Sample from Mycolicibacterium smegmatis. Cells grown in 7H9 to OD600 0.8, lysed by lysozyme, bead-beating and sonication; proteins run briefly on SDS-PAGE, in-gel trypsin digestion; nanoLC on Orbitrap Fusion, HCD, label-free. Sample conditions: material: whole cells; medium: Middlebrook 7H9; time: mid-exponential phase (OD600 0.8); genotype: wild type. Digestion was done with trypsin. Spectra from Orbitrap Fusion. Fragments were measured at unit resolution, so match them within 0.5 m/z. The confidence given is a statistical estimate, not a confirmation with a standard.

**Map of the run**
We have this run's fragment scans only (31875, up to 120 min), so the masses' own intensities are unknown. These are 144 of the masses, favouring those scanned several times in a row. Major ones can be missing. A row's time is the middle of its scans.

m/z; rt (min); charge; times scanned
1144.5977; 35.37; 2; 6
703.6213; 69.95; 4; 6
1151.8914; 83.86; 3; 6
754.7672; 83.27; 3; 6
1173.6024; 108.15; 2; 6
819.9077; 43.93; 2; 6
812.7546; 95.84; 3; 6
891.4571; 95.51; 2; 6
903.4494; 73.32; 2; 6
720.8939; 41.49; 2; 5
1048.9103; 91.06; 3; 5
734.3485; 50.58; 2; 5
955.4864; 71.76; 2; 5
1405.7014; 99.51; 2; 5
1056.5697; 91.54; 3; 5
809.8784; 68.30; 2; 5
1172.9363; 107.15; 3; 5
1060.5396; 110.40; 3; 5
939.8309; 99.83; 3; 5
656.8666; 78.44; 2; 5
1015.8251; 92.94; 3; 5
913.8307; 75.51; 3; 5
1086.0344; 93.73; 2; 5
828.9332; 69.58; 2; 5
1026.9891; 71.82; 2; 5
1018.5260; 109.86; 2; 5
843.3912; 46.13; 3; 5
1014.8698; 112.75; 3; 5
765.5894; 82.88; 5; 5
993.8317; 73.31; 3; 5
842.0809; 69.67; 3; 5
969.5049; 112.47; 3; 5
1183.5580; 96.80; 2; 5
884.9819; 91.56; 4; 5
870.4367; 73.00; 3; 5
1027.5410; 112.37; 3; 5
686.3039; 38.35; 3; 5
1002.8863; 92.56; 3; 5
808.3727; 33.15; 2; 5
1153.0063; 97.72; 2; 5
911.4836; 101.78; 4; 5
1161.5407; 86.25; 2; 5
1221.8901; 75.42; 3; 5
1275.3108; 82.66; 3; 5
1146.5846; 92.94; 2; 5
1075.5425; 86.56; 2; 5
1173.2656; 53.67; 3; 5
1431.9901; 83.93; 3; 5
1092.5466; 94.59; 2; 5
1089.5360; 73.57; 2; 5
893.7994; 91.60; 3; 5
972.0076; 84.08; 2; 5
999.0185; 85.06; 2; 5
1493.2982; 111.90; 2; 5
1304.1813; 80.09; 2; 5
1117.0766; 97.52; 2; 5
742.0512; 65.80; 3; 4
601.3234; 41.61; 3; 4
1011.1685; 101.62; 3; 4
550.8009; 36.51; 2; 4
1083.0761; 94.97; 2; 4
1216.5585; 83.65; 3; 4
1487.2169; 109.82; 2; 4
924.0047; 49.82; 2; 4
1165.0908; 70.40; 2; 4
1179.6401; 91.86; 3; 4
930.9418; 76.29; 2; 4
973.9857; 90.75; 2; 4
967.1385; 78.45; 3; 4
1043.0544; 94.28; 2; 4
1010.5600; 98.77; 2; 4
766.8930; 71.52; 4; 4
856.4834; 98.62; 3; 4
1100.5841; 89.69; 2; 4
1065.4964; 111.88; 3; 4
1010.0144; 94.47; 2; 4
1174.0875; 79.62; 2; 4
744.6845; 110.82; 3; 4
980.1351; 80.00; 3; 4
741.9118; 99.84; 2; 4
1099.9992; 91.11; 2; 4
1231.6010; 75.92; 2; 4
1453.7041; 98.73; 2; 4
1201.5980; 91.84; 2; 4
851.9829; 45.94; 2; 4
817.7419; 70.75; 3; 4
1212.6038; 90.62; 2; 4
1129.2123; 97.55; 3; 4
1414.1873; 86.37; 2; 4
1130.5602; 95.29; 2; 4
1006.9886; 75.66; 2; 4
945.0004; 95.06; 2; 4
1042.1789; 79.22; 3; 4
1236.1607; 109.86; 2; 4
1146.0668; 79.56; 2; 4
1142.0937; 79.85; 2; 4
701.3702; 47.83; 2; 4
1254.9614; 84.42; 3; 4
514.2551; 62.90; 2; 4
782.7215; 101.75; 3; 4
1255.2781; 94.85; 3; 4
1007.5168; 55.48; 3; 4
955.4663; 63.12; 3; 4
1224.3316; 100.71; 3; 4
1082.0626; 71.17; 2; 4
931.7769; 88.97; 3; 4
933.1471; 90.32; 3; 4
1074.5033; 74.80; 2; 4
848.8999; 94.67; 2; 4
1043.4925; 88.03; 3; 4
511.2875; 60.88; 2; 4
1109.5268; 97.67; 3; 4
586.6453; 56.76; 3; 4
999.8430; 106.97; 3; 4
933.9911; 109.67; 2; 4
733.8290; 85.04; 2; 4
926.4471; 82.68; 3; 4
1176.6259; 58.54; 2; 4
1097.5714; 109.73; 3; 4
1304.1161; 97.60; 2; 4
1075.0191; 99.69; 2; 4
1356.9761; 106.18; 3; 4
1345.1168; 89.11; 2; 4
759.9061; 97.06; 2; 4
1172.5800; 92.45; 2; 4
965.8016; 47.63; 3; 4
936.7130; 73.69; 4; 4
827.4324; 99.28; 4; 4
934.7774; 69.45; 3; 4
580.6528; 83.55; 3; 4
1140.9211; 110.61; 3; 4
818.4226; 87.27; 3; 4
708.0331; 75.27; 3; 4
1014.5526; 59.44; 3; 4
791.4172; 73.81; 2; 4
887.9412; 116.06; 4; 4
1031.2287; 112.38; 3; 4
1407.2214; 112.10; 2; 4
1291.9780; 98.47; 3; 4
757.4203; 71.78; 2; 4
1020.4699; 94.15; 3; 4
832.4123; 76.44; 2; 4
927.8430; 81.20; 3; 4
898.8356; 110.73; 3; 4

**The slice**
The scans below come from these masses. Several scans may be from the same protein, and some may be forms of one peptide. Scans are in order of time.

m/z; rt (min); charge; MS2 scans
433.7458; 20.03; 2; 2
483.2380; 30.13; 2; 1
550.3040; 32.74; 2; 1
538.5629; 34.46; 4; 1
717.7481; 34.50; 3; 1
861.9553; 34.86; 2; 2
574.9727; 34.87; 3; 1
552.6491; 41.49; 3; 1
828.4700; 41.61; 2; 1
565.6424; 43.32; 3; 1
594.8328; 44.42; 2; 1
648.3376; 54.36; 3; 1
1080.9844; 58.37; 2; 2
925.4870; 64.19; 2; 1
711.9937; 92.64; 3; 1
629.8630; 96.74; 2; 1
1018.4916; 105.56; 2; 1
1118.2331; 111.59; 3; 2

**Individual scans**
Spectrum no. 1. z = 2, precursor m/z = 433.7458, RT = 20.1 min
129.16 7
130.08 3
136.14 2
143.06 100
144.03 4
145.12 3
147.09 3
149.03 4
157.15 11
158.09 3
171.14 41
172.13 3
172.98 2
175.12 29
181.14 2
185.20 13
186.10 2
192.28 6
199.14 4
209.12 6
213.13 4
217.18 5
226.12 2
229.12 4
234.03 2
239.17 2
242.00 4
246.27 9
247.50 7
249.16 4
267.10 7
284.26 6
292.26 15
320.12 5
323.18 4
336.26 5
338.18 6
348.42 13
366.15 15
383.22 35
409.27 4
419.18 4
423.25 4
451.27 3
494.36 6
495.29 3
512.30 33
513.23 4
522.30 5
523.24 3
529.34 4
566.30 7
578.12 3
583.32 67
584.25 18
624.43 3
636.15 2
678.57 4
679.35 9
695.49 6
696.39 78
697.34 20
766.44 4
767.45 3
Peaks accounted for: 175.12 = y(1); 246.27 = y(2); 383.22 = y(3); 512.30 = y(4); 583.32 = y(5); 292.26 = y(5)^2+; 696.39 = y(6); 171.14 = b(2); 284.26 = b(3); 157.15 = y(1)-18; 229.12 = y(2)-17; 366.15 = y(3)-17; 494.36 = y(4)-18; 566.30 = y(5)-17; 679.35 = y(6)-17; 143.06 = a(2); 513.23 = y(4) isotope; 584.25 = y(5) isotope; 697.34 = y(6) isotope
Rank 1: AVLAEHAR - secure, 99%
Source protein: Molybdopterin molybdenumtransferase (MSMEG_0862, A0QQS7)

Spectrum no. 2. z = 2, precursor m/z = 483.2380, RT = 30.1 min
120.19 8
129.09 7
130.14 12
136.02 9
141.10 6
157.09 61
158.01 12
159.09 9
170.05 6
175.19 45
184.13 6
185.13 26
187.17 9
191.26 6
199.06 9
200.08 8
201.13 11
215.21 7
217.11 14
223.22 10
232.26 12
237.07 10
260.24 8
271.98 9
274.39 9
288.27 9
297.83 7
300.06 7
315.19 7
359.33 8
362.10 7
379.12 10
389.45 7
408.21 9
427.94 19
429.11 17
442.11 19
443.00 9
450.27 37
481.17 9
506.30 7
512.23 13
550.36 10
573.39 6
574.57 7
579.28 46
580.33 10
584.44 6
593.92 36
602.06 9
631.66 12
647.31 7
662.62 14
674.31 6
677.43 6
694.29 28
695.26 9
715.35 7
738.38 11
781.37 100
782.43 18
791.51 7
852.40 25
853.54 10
Peaks accounted for: 175.19 = y(1); 232.26 = y(2); 379.12 = y(3); 450.27 = y(4); 579.28 = y(5); 694.29 = y(6); 781.37 = y(7); 852.40 = y(8); 185.13 = b(2); 791.51 = b(8); 215.21 = y(2)-17; 362.10 = y(3)-17; 157.09 = a(2) or y(1)-18; 120.19 = imm(F); 580.33 = y(5) isotope; 695.26 = y(6) isotope; 782.43 = y(7) isotope; 853.54 = y(8) isotope
Rank 1: LASDEAFGR - secure, 99%
Source protein: Short-chain dehydrogenase/reductase SDR (MSMEI_5851, I7GFZ0)

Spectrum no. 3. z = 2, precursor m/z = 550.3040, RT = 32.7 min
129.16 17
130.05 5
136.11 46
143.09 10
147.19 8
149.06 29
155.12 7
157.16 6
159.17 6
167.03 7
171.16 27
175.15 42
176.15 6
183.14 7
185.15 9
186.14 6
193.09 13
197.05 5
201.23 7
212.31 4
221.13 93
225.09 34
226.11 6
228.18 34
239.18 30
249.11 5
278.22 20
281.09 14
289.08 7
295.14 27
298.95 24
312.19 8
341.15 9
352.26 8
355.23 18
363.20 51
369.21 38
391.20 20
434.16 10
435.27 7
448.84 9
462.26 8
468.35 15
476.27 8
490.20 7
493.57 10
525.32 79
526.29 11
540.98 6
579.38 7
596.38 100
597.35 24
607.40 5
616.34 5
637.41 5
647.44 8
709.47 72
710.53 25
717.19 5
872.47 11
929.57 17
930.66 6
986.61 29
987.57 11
Peaks accounted for: 175.15 = y(1); 312.19 = y(2); 369.21 = y(3); 468.35 = y(4); 525.32 = y(5); 596.38 = y(6); 298.95 = y(6)^2+; 709.47 = y(7); 355.23 = y(7)^2+; 872.47 = y(8); 929.57 = y(9); 986.61 = y(10); 171.16 = b(2); 228.18 = b(3); 391.20 = b(4); 157.16 = y(1)-18; 295.14 = y(2)-17; 352.26 = y(3)-17; 579.38 = y(6)-17; 143.09 = a(2); 363.20 = a(4); 136.11 = imm(Y); 526.29 = y(5) isotope; 597.35 = y(6) isotope; 710.53 = y(7) isotope; 930.66 = y(9) isotope; 987.57 = y(10) isotope
Rank 1: LGGYLAGVGHR - secure, 99%
Source protein: SAM-dependent methyltransferase (MSMEG_3430, A0QXU6)

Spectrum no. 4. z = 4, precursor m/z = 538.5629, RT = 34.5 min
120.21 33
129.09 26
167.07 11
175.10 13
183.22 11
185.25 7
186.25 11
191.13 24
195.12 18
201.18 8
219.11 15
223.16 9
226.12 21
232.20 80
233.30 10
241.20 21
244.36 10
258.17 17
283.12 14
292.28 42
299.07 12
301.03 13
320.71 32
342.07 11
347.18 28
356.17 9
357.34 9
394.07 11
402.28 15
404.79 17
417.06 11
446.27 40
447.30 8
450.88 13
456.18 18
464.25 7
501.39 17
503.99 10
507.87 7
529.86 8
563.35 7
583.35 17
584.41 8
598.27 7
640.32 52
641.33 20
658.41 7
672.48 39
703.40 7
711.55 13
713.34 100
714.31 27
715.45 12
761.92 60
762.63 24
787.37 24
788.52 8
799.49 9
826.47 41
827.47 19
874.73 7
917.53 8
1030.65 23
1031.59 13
Peaks accounted for: 175.10 = y(1); 232.20 = y(2); 402.28 = y(4); 711.55 = y(7); 713.34 = y(13)^2+; 761.92 = y(14)^2+; 874.73 = y(16)^2+; 219.11 = b(2); 672.48 = b(12)^2+; 201.18 = b(2)-18; 191.13 = a(2); 501.39 = y(5) or b(5); 120.21 = imm(F)
Rank 1: AFANPKPVQRPHPPIVIGGR - secure, 99%
Source protein: Luciferase-like protein (MSMEI_0997, I7FXG3)

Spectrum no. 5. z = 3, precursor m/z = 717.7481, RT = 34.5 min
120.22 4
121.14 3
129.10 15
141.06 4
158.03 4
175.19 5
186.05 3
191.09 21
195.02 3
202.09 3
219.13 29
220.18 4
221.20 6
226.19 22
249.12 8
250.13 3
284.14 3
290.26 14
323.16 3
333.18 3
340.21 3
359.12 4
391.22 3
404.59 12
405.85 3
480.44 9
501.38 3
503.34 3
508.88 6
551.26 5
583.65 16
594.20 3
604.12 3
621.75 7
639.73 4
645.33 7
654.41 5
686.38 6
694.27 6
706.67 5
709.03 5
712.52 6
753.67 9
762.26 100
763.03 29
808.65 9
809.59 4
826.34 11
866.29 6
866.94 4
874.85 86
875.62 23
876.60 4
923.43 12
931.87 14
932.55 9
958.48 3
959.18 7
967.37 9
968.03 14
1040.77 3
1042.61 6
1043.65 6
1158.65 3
The same neutral mass as scan 4, in a different charge state and at about the same time. Shared peaks include scan 4's b(2), y(1), y(14)^2+ and y(16)^2+.
Peaks accounted for: 175.19 = y(1); 808.65 = y(8); 1042.61 = y(10); 762.26 = y(14)^2+; 874.85 = y(16)^2+; 583.65 = y(16)^3+; 931.87 = y(17)^2+; 967.37 = y(18)^2+; 1040.77 = y(19)^2+; 219.13 = b(2); 290.26 = b(3); 604.12 = b(11)^2+; 191.09 = a(2); 826.34 = y(15)^2+ or b(15)^2+; 923.43 = b(17)-18^2+ or y(17)-17^2+; 120.22 = imm(F); 809.59 = y(8) isotope
Rank 1: AFANPKPVQRPHPPIVIGGR - secure, 99%
Source protein: Luciferase-like protein (MSMEI_0997, I7FXG3)

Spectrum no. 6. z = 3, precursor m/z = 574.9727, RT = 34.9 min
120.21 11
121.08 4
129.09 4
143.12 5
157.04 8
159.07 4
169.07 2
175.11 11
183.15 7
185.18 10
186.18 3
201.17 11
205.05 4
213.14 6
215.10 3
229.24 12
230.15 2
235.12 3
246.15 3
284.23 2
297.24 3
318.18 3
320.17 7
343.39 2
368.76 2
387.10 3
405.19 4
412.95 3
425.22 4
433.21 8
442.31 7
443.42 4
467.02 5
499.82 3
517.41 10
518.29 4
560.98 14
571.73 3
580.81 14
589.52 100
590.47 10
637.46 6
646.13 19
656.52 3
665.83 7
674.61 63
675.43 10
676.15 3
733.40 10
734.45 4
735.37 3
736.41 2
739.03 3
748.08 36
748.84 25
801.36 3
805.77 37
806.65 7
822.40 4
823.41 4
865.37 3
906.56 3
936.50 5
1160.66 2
Peaks accounted for: 175.11 = y(1); 246.15 = y(2); 442.31 = y(4); 733.40 = y(7); 517.41 = y(10)^2+; 560.98 = y(11)^2+; 589.52 = y(12)^2+; 646.13 = y(13)^2+; 674.61 = y(14)^2+; 748.08 = y(15)^2+; 805.77 = y(16)^2+; 229.24 = b(2); 433.21 = b(4); 201.17 = a(2); 405.19 = a(4); 120.21 = imm(F); 734.45 = y(7) isotope
Rank 1: LDFGIGSGSRPGHPVAR - secure, 99%
Source protein: Luciferase-like protein (MSMEI_0997, I7FXG3)

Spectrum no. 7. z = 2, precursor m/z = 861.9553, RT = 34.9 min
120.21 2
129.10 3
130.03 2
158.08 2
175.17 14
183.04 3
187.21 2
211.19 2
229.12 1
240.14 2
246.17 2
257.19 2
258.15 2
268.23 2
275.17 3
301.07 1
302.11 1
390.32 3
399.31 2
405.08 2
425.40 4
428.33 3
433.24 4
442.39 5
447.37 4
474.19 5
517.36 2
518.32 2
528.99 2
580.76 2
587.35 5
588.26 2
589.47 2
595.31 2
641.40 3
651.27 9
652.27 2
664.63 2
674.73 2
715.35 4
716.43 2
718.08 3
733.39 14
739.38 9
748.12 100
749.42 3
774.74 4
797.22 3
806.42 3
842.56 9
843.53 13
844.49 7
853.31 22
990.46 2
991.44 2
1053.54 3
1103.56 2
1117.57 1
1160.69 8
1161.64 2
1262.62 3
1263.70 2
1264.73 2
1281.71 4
The same neutral mass as scan 6, at another charge and at about the same time. Shared peaks include scan 6's b(4), y(1), y(2), y(4), y(7) and y(15)^2+.
Peaks accounted for: 175.17 = y(1); 246.17 = y(2); 442.39 = y(4); 733.39 = y(7); 748.12 = y(15)^2+; 433.24 = b(4); 1281.71 = b(13); 641.40 = b(13)^2+; 158.08 = y(1)-17; 715.35 = y(7)-18; 1103.56 = y(11)-17; 1160.69 = y(12)-17; 211.19 = b(2)-18; 806.42 = a(9); 853.31 = precursor-18^2+; 1161.64 = y(12)-17 isotope
Rank 1: LDFGIGSGSRPGHPVAR - secure, 99%
Source protein: Luciferase-like protein (MSMEI_0997, I7FXG3)

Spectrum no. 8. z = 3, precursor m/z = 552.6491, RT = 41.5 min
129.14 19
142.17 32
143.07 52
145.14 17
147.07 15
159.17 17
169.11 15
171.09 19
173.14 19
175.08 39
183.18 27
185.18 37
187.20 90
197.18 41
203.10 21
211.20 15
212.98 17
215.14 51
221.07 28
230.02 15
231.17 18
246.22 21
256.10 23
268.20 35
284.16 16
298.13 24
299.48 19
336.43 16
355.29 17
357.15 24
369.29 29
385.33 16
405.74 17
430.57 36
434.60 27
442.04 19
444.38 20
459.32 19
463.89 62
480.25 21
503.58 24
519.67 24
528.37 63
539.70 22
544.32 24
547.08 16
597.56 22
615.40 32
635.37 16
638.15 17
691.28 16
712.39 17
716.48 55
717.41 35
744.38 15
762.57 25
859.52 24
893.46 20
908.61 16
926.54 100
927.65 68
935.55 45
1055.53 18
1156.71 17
Peaks accounted for: 175.08 = y(1); 528.37 = y(5); 615.40 = y(6); 716.48 = y(7); 926.54 = y(9); 463.89 = y(9)^2+; 1055.53 = y(10); 1156.71 = y(11); 635.37 = y(12)^2+; 215.14 = b(2); 197.18 = b(2)-18; 268.20 = b(3)-18; 369.29 = b(4)-18; 187.20 = a(2); 712.39 = b(7)-18 or y(14)-18^2+; 927.65 = y(9) isotope
Rank 1: LTATLTEPLTSPAGKR - secure, 99%
Source protein: Molybdopterin molybdenumtransferase (MSMEG_0862, A0QQS7)

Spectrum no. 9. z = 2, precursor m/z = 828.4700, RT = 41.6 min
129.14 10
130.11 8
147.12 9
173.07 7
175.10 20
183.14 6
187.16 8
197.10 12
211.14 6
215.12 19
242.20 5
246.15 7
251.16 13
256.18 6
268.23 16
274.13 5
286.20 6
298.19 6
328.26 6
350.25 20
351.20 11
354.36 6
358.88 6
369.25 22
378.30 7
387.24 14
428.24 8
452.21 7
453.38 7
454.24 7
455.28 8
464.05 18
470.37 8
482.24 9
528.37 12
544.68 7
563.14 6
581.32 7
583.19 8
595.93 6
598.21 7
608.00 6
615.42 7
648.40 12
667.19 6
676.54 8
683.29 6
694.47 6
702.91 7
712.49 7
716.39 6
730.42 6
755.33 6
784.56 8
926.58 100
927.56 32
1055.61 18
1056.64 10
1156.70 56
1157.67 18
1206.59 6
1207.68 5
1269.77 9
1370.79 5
Same neutral mass as scan 8, at another charge and at about the same time. The peaks in common include scan 8's y(1), y(5), y(6), y(7), y(9), y(9)^2+, y(10) and y(11).
Peaks accounted for: 175.10 = y(1); 528.37 = y(5); 615.42 = y(6); 716.39 = y(7); 926.58 = y(9); 464.05 = y(9)^2+; 1055.61 = y(10); 1156.70 = y(11); 1269.77 = y(12); 1370.79 = y(13); 215.12 = b(2); 387.24 = b(4); 730.42 = b(7); 197.10 = b(2)-18; 268.23 = b(3)-18; 369.25 = b(4)-18; 482.24 = b(5)-18; 187.16 = a(2); 927.56 = y(9) isotope; 1056.64 = y(10) isotope; 1157.67 = y(11) isotope
Rank 1: LTATLTEPLTSPAGKR - secure, 99%
Source protein: Molybdopterin molybdenumtransferase (MSMEG_0862, A0QQS7)

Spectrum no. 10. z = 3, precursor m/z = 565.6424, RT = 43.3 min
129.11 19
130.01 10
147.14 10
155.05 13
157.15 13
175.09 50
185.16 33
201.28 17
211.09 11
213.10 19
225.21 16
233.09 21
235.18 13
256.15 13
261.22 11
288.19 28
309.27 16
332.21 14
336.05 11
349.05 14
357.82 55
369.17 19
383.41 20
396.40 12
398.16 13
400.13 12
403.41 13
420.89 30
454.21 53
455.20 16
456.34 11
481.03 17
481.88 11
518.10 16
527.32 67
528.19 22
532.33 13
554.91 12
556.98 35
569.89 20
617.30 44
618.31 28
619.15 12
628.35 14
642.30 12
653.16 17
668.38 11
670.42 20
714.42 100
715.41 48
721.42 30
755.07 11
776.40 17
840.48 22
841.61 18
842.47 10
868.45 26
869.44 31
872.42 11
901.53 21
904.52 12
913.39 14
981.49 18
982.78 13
Peaks accounted for: 175.09 = y(1); 454.21 = y(4); 617.30 = y(5); 714.42 = y(6); 357.82 = y(6)^2+; 642.30 = y(12)^2+; 213.10 = b(2); 721.42 = b(8); 868.45 = b(9); 981.49 = b(10); 532.33 = b(5)-18; 185.16 = a(2); 455.20 = y(4) isotope; 715.41 = y(6) isotope
Rank 1: VILSHGGGFLPYAAHR - secure, 99%
Source protein: Amidohydrolase 2 (MSMEG_4043, A0QZJ1)

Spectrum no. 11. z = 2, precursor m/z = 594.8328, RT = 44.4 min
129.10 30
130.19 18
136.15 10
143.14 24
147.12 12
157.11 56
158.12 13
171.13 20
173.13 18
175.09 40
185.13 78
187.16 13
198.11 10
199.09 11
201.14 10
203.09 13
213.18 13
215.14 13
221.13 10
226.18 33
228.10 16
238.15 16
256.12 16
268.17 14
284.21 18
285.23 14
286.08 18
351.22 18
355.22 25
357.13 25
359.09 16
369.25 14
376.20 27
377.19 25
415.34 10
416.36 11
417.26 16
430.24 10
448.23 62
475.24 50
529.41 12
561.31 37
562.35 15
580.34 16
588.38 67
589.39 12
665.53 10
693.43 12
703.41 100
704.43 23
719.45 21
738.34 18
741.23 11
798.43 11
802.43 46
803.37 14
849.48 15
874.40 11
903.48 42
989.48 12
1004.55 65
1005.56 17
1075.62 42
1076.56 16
Peaks accounted for: 175.09 = y(1); 376.20 = y(4); 475.24 = y(5); 588.38 = y(6); 703.41 = y(7); 802.43 = y(8); 903.48 = y(9); 1004.55 = y(10); 1075.62 = y(11); 185.13 = b(2); 286.08 = b(3); 215.14 = y(2)-17; 268.17 = b(3)-18; 369.25 = b(4)-18; 157.11 = a(2); 589.39 = y(6) isotope; 704.43 = y(7) isotope; 803.37 = y(8) isotope; 1005.56 = y(10) isotope; 1076.56 = y(11) isotope
Rank 1: IATTVDIVSGGR - secure, 99%
Source protein: Luciferase-like protein (MSMEI_0997, I7FXG3)

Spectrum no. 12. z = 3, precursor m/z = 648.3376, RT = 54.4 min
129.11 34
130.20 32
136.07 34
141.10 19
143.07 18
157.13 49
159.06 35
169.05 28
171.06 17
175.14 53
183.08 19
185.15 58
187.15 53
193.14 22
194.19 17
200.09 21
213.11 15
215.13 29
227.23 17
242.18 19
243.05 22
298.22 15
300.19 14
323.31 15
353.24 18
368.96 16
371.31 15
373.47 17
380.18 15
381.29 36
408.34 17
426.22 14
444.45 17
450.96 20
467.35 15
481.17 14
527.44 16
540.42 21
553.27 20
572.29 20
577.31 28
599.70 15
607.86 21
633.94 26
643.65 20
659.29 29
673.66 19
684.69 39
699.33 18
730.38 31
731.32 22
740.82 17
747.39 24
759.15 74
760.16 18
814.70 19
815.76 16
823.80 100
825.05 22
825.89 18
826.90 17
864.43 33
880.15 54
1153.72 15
Peaks accounted for: 175.14 = y(1); 730.38 = y(12)^2+; 759.15 = y(13)^2+; 823.80 = y(14)^2+; 880.15 = y(15)^2+; 185.15 = b(2); 298.22 = b(3); 157.13 = a(2) or y(1)-18; 136.07 = imm(Y)
Rank 1: ALLEGADVVISDYHERR - probable, 90%
Source protein: Short-chain dehydrogenase/reductase SDR (MSMEI_5851, I7GFZ0)

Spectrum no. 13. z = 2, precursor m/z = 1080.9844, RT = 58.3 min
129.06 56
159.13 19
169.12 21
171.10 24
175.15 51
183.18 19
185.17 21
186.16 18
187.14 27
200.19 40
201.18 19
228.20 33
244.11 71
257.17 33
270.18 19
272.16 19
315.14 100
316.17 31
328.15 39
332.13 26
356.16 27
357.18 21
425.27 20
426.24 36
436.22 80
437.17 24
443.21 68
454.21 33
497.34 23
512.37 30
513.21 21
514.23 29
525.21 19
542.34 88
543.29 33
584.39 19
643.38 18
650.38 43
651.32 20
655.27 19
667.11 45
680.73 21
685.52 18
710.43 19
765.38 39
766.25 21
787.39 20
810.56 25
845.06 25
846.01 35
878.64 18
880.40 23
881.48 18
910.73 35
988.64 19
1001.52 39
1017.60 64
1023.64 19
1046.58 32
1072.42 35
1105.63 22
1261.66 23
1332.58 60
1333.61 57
Peaks accounted for: 175.15 = y(1); 436.22 = y(3); 650.38 = y(5); 765.38 = y(6); 880.40 = y(7); 1017.60 = y(8); 1332.58 = y(11); 667.11 = y(11)^2+; 710.43 = y(12)^2+; 810.56 = y(14)^2+; 1023.64 = y(19)^2+; 187.14 = b(2); 244.11 = b(3); 315.14 = b(4); 443.21 = b(5); 542.34 = b(6); 655.27 = b(7); 169.12 = b(2)-18; 425.27 = b(5)-18; 426.24 = b(5)-17; 525.21 = b(6)-17; 159.13 = a(2); 514.23 = a(6); 437.17 = y(3) isotope; 543.29 = b(6) isotope; 651.32 = y(5) isotope; 766.25 = y(6) isotope; 1333.61 = y(11) isotope
Rank 1: DAGAQVISSPMSHDDVDNFR - secure, 99%
Source protein: Molybdopterin molybdenumtransferase (MSMEG_0862, A0QQS7)

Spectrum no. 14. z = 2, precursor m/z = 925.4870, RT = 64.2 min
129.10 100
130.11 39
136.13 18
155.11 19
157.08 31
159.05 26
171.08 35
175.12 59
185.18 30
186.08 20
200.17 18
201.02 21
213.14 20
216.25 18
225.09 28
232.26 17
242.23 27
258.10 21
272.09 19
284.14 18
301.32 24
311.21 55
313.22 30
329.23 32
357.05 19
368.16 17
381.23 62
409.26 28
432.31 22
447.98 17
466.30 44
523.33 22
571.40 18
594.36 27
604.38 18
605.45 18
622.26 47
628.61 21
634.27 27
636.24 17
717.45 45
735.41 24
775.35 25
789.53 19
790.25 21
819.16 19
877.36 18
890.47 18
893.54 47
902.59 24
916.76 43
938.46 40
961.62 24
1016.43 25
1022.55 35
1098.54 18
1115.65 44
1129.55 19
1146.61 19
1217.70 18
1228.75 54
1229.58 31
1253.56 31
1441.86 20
Peaks accounted for: 175.12 = y(1); 717.45 = y(6); 902.59 = y(8); 1016.43 = y(9); 1115.65 = y(10); 1228.75 = y(11); 1441.86 = y(14); 790.25 = y(15)^2+; 157.08 = b(2); 272.09 = b(3); 409.26 = b(4); 466.30 = b(5); 523.33 = b(6); 622.26 = b(7); 735.41 = b(8); 604.38 = b(7)-18; 129.10 = a(2); 381.23 = a(4); 594.36 = a(7); 916.76 = precursor-18^2+; 159.05 = imm(W); 1229.58 = y(11) isotope
Rank 1: GVDHGGVIVNNASVLGWR - secure, 99%
Source protein: Short-chain dehydrogenase/reductase SDR (MSMEI_5851, I7GFZ0)

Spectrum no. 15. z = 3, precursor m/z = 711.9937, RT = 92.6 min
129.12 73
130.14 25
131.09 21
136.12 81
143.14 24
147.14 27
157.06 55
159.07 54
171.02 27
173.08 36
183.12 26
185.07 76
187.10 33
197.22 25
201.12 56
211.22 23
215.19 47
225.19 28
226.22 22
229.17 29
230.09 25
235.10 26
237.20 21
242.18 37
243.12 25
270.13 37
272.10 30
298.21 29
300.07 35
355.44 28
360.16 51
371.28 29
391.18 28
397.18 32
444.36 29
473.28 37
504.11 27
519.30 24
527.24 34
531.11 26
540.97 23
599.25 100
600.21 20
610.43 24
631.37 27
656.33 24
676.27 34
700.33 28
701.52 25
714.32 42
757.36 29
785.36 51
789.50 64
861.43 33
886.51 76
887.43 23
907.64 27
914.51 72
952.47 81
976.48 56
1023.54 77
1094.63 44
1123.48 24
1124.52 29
Peaks accounted for: 599.25 = y(5); 714.32 = y(6); 861.43 = y(7); 976.48 = y(8); 1123.48 = y(9); 270.13 = b(2); 527.24 = b(4); 656.33 = b(5); 785.36 = b(6); 914.51 = b(7); 157.06 = y(1)-18; 129.12 = a(1); 242.18 = a(2); 757.36 = a(6); 136.12 = imm(Y); 159.07 = imm(W); 600.21 = y(5) isotope
Rank 1: RLWAEEEPFDFDGGFYR - secure, 99%
Source protein: Luciferase-like protein (MSMEI_0997, I7FXG3)

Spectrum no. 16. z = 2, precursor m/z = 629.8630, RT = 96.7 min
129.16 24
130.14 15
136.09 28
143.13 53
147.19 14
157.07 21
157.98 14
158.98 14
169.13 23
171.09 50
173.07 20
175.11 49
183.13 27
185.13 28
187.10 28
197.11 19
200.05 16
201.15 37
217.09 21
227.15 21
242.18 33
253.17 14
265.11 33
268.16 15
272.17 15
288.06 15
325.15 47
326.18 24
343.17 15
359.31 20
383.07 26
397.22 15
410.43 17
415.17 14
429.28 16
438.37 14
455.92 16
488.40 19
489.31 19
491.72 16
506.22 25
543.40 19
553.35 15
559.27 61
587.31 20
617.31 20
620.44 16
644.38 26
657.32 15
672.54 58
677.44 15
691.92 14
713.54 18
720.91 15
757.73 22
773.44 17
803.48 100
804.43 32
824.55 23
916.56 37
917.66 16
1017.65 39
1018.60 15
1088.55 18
Peaks accounted for: 175.11 = y(1); 359.31 = y(3); 488.40 = y(4); 559.27 = y(5); 672.54 = y(6); 803.48 = y(7); 916.56 = y(8); 1017.65 = y(9); 1088.55 = y(10); 171.09 = b(2); 242.18 = b(3); 343.17 = b(4); 587.31 = b(6); 157.07 = y(1)-18; 325.15 = b(4)-18; 438.37 = b(5)-18; 143.13 = a(2); 804.43 = y(7) isotope; 917.66 = y(8) isotope; 1018.60 = y(9) isotope
Rank 1: GLATIMIAEALR - secure, 99%
Source protein: N-acetyltransferase domain-containing protein (MSMEG_5352, A0R358)

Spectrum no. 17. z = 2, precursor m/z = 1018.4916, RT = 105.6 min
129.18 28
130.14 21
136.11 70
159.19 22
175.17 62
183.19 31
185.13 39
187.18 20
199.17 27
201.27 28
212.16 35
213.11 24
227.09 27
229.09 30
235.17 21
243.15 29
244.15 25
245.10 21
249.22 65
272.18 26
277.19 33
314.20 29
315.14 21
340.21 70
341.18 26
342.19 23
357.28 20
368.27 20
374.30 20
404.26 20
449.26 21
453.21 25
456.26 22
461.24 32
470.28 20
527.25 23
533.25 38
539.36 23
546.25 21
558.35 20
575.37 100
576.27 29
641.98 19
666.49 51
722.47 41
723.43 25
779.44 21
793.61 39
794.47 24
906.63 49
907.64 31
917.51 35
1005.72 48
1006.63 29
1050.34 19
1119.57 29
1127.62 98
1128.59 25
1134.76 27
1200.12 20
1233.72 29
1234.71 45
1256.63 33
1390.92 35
Peaks accounted for: 175.17 = y(1); 917.51 = y(7); 1127.62 = y(9); 1256.63 = y(10); 277.19 = b(2); 449.26 = b(4); 546.25 = b(5); 1119.57 = b(10); 249.22 = a(2); 159.19 = imm(W); 1128.59 = y(9) isotope
Rank 1: YLGDPSFEPLWAELNER - secure, 99%
Source protein: Amidohydrolase 2 (MSMEG_4043, A0QZJ1)

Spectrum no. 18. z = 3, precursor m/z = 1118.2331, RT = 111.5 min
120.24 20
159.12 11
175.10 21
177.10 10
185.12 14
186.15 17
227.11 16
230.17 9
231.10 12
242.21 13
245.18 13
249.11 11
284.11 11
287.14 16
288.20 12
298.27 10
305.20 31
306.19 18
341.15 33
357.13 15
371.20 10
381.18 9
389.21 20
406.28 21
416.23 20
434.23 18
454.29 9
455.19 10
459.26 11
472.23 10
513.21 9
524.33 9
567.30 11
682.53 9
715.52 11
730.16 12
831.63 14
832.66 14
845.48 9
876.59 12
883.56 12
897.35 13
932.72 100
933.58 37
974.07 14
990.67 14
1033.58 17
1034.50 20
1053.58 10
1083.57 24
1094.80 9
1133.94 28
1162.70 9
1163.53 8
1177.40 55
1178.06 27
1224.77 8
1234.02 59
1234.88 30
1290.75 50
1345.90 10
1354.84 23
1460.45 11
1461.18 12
Peaks accounted for: 175.10 = y(1); 472.23 = y(4); 831.63 = y(7); 1033.58 = y(9); 932.72 = y(16)^2+; 1133.94 = y(19)^2+; 1177.40 = y(20)^2+; 1234.02 = y(21)^2+; 1460.45 = y(25)^2+; 974.07 = y(25)^3+; 186.15 = b(3); 434.23 = b(5); 454.29 = y(4)-18; 1224.77 = y(21)-18^2+; 513.21 = b(6)-18; 305.20 = a(4); 416.23 = b(5)-18 or y(7)^2+; 120.24 = imm(F); 159.12 = imm(W)
Rank 1: GAGFTPDQLLSTWDVRPFSEDSDFLVAILR - probable, 90%
Source protein: SAM-dependent methyltransferase (MSMEG_3430, A0QXU6)

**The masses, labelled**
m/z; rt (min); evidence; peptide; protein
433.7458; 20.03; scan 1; AVLAEHAR; Molybdopterin molybdenumtransferase (A0QQS7)
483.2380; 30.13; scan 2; LASDEAFGR; Short-chain dehydrogenase/reductase SDR (I7GFZ0)
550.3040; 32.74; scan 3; LGGYLAGVGHR; SAM-dependent methyltransferase (A0QXU6)
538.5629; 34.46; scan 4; AFANPKPVQRPHPPIVIGGR; Luciferase-like protein (I7FXG3)
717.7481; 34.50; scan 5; AFANPKPVQRPHPPIVIGGR; Luciferase-like protein (I7FXG3)
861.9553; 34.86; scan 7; LDFGIGSGSRPGHPVAR; Luciferase-like protein (I7FXG3)
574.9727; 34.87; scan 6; LDFGIGSGSRPGHPVAR; Luciferase-like protein (I7FXG3)
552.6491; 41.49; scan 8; LTATLTEPLTSPAGKR; Molybdopterin molybdenumtransferase (A0QQS7)
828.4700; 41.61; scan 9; LTATLTEPLTSPAGKR; Molybdopterin molybdenumtransferase (A0QQS7)
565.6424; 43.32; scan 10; VILSHGGGFLPYAAHR; Amidohydrolase 2 (A0QZJ1)
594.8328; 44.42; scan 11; IATTVDIVSGGR; Luciferase-like protein (I7FXG3)
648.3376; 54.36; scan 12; ALLEGADVVISDYHERR; Short-chain dehydrogenase/reductase SDR (I7GFZ0)
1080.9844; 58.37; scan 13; DAGAQVISSPMSHDDVDNFR; Molybdopterin molybdenumtransferase (A0QQS7)
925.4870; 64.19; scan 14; GVDHGGVIVNNASVLGWR; Short-chain dehydrogenase/reductase SDR (I7GFZ0)
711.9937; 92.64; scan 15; RLWAEEEPFDFDGGFYR; Luciferase-like protein (I7FXG3)
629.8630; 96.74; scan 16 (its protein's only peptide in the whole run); GLATIMIAEALR; N-acetyltransferase domain-containing protein (A0R358) (rests on one peptide)
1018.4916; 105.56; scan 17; YLGDPSFEPLWAELNER; Amidohydrolase 2 (A0QZJ1)
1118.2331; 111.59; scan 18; GAGFTPDQLLSTWDVRPFSEDSDFLVAILR; SAM-dependent methyltransferase (A0QXU6)

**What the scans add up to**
- Scans 1, 8, 9 and 13: 3 peptides of Molybdopterin molybdenumtransferase (MSMEG_0862, A0QQS7). These scans cover residues 216-243 and 329-344 of its 398 residues.
- Scans 2, 12 and 14: 3 peptides of Short-chain dehydrogenase/reductase SDR (MSMEI_5851, I7GFZ0). These scans cover residues 39-55, 145-162 and 220-228 of its 262 residues.
- Scans 3 and 18: 2 peptides of SAM-dependent methyltransferase (MSMEG_3430, A0QXU6). These scans cover residues 62-72 and 170-199 of its 201 residues.
- Scans 4, 5, 6, 7, 11 and 15: 4 peptides of Luciferase-like protein (MSMEI_0997, I7FXG3). These scans cover residues 98-126, 155-171 and 175-194 of its 297 residues.
- Scans 10 and 17: 2 peptides of Amidohydrolase 2 (MSMEG_4043, A0QZJ1). These scans cover residues 133-149 and 200-215 of its 317 residues.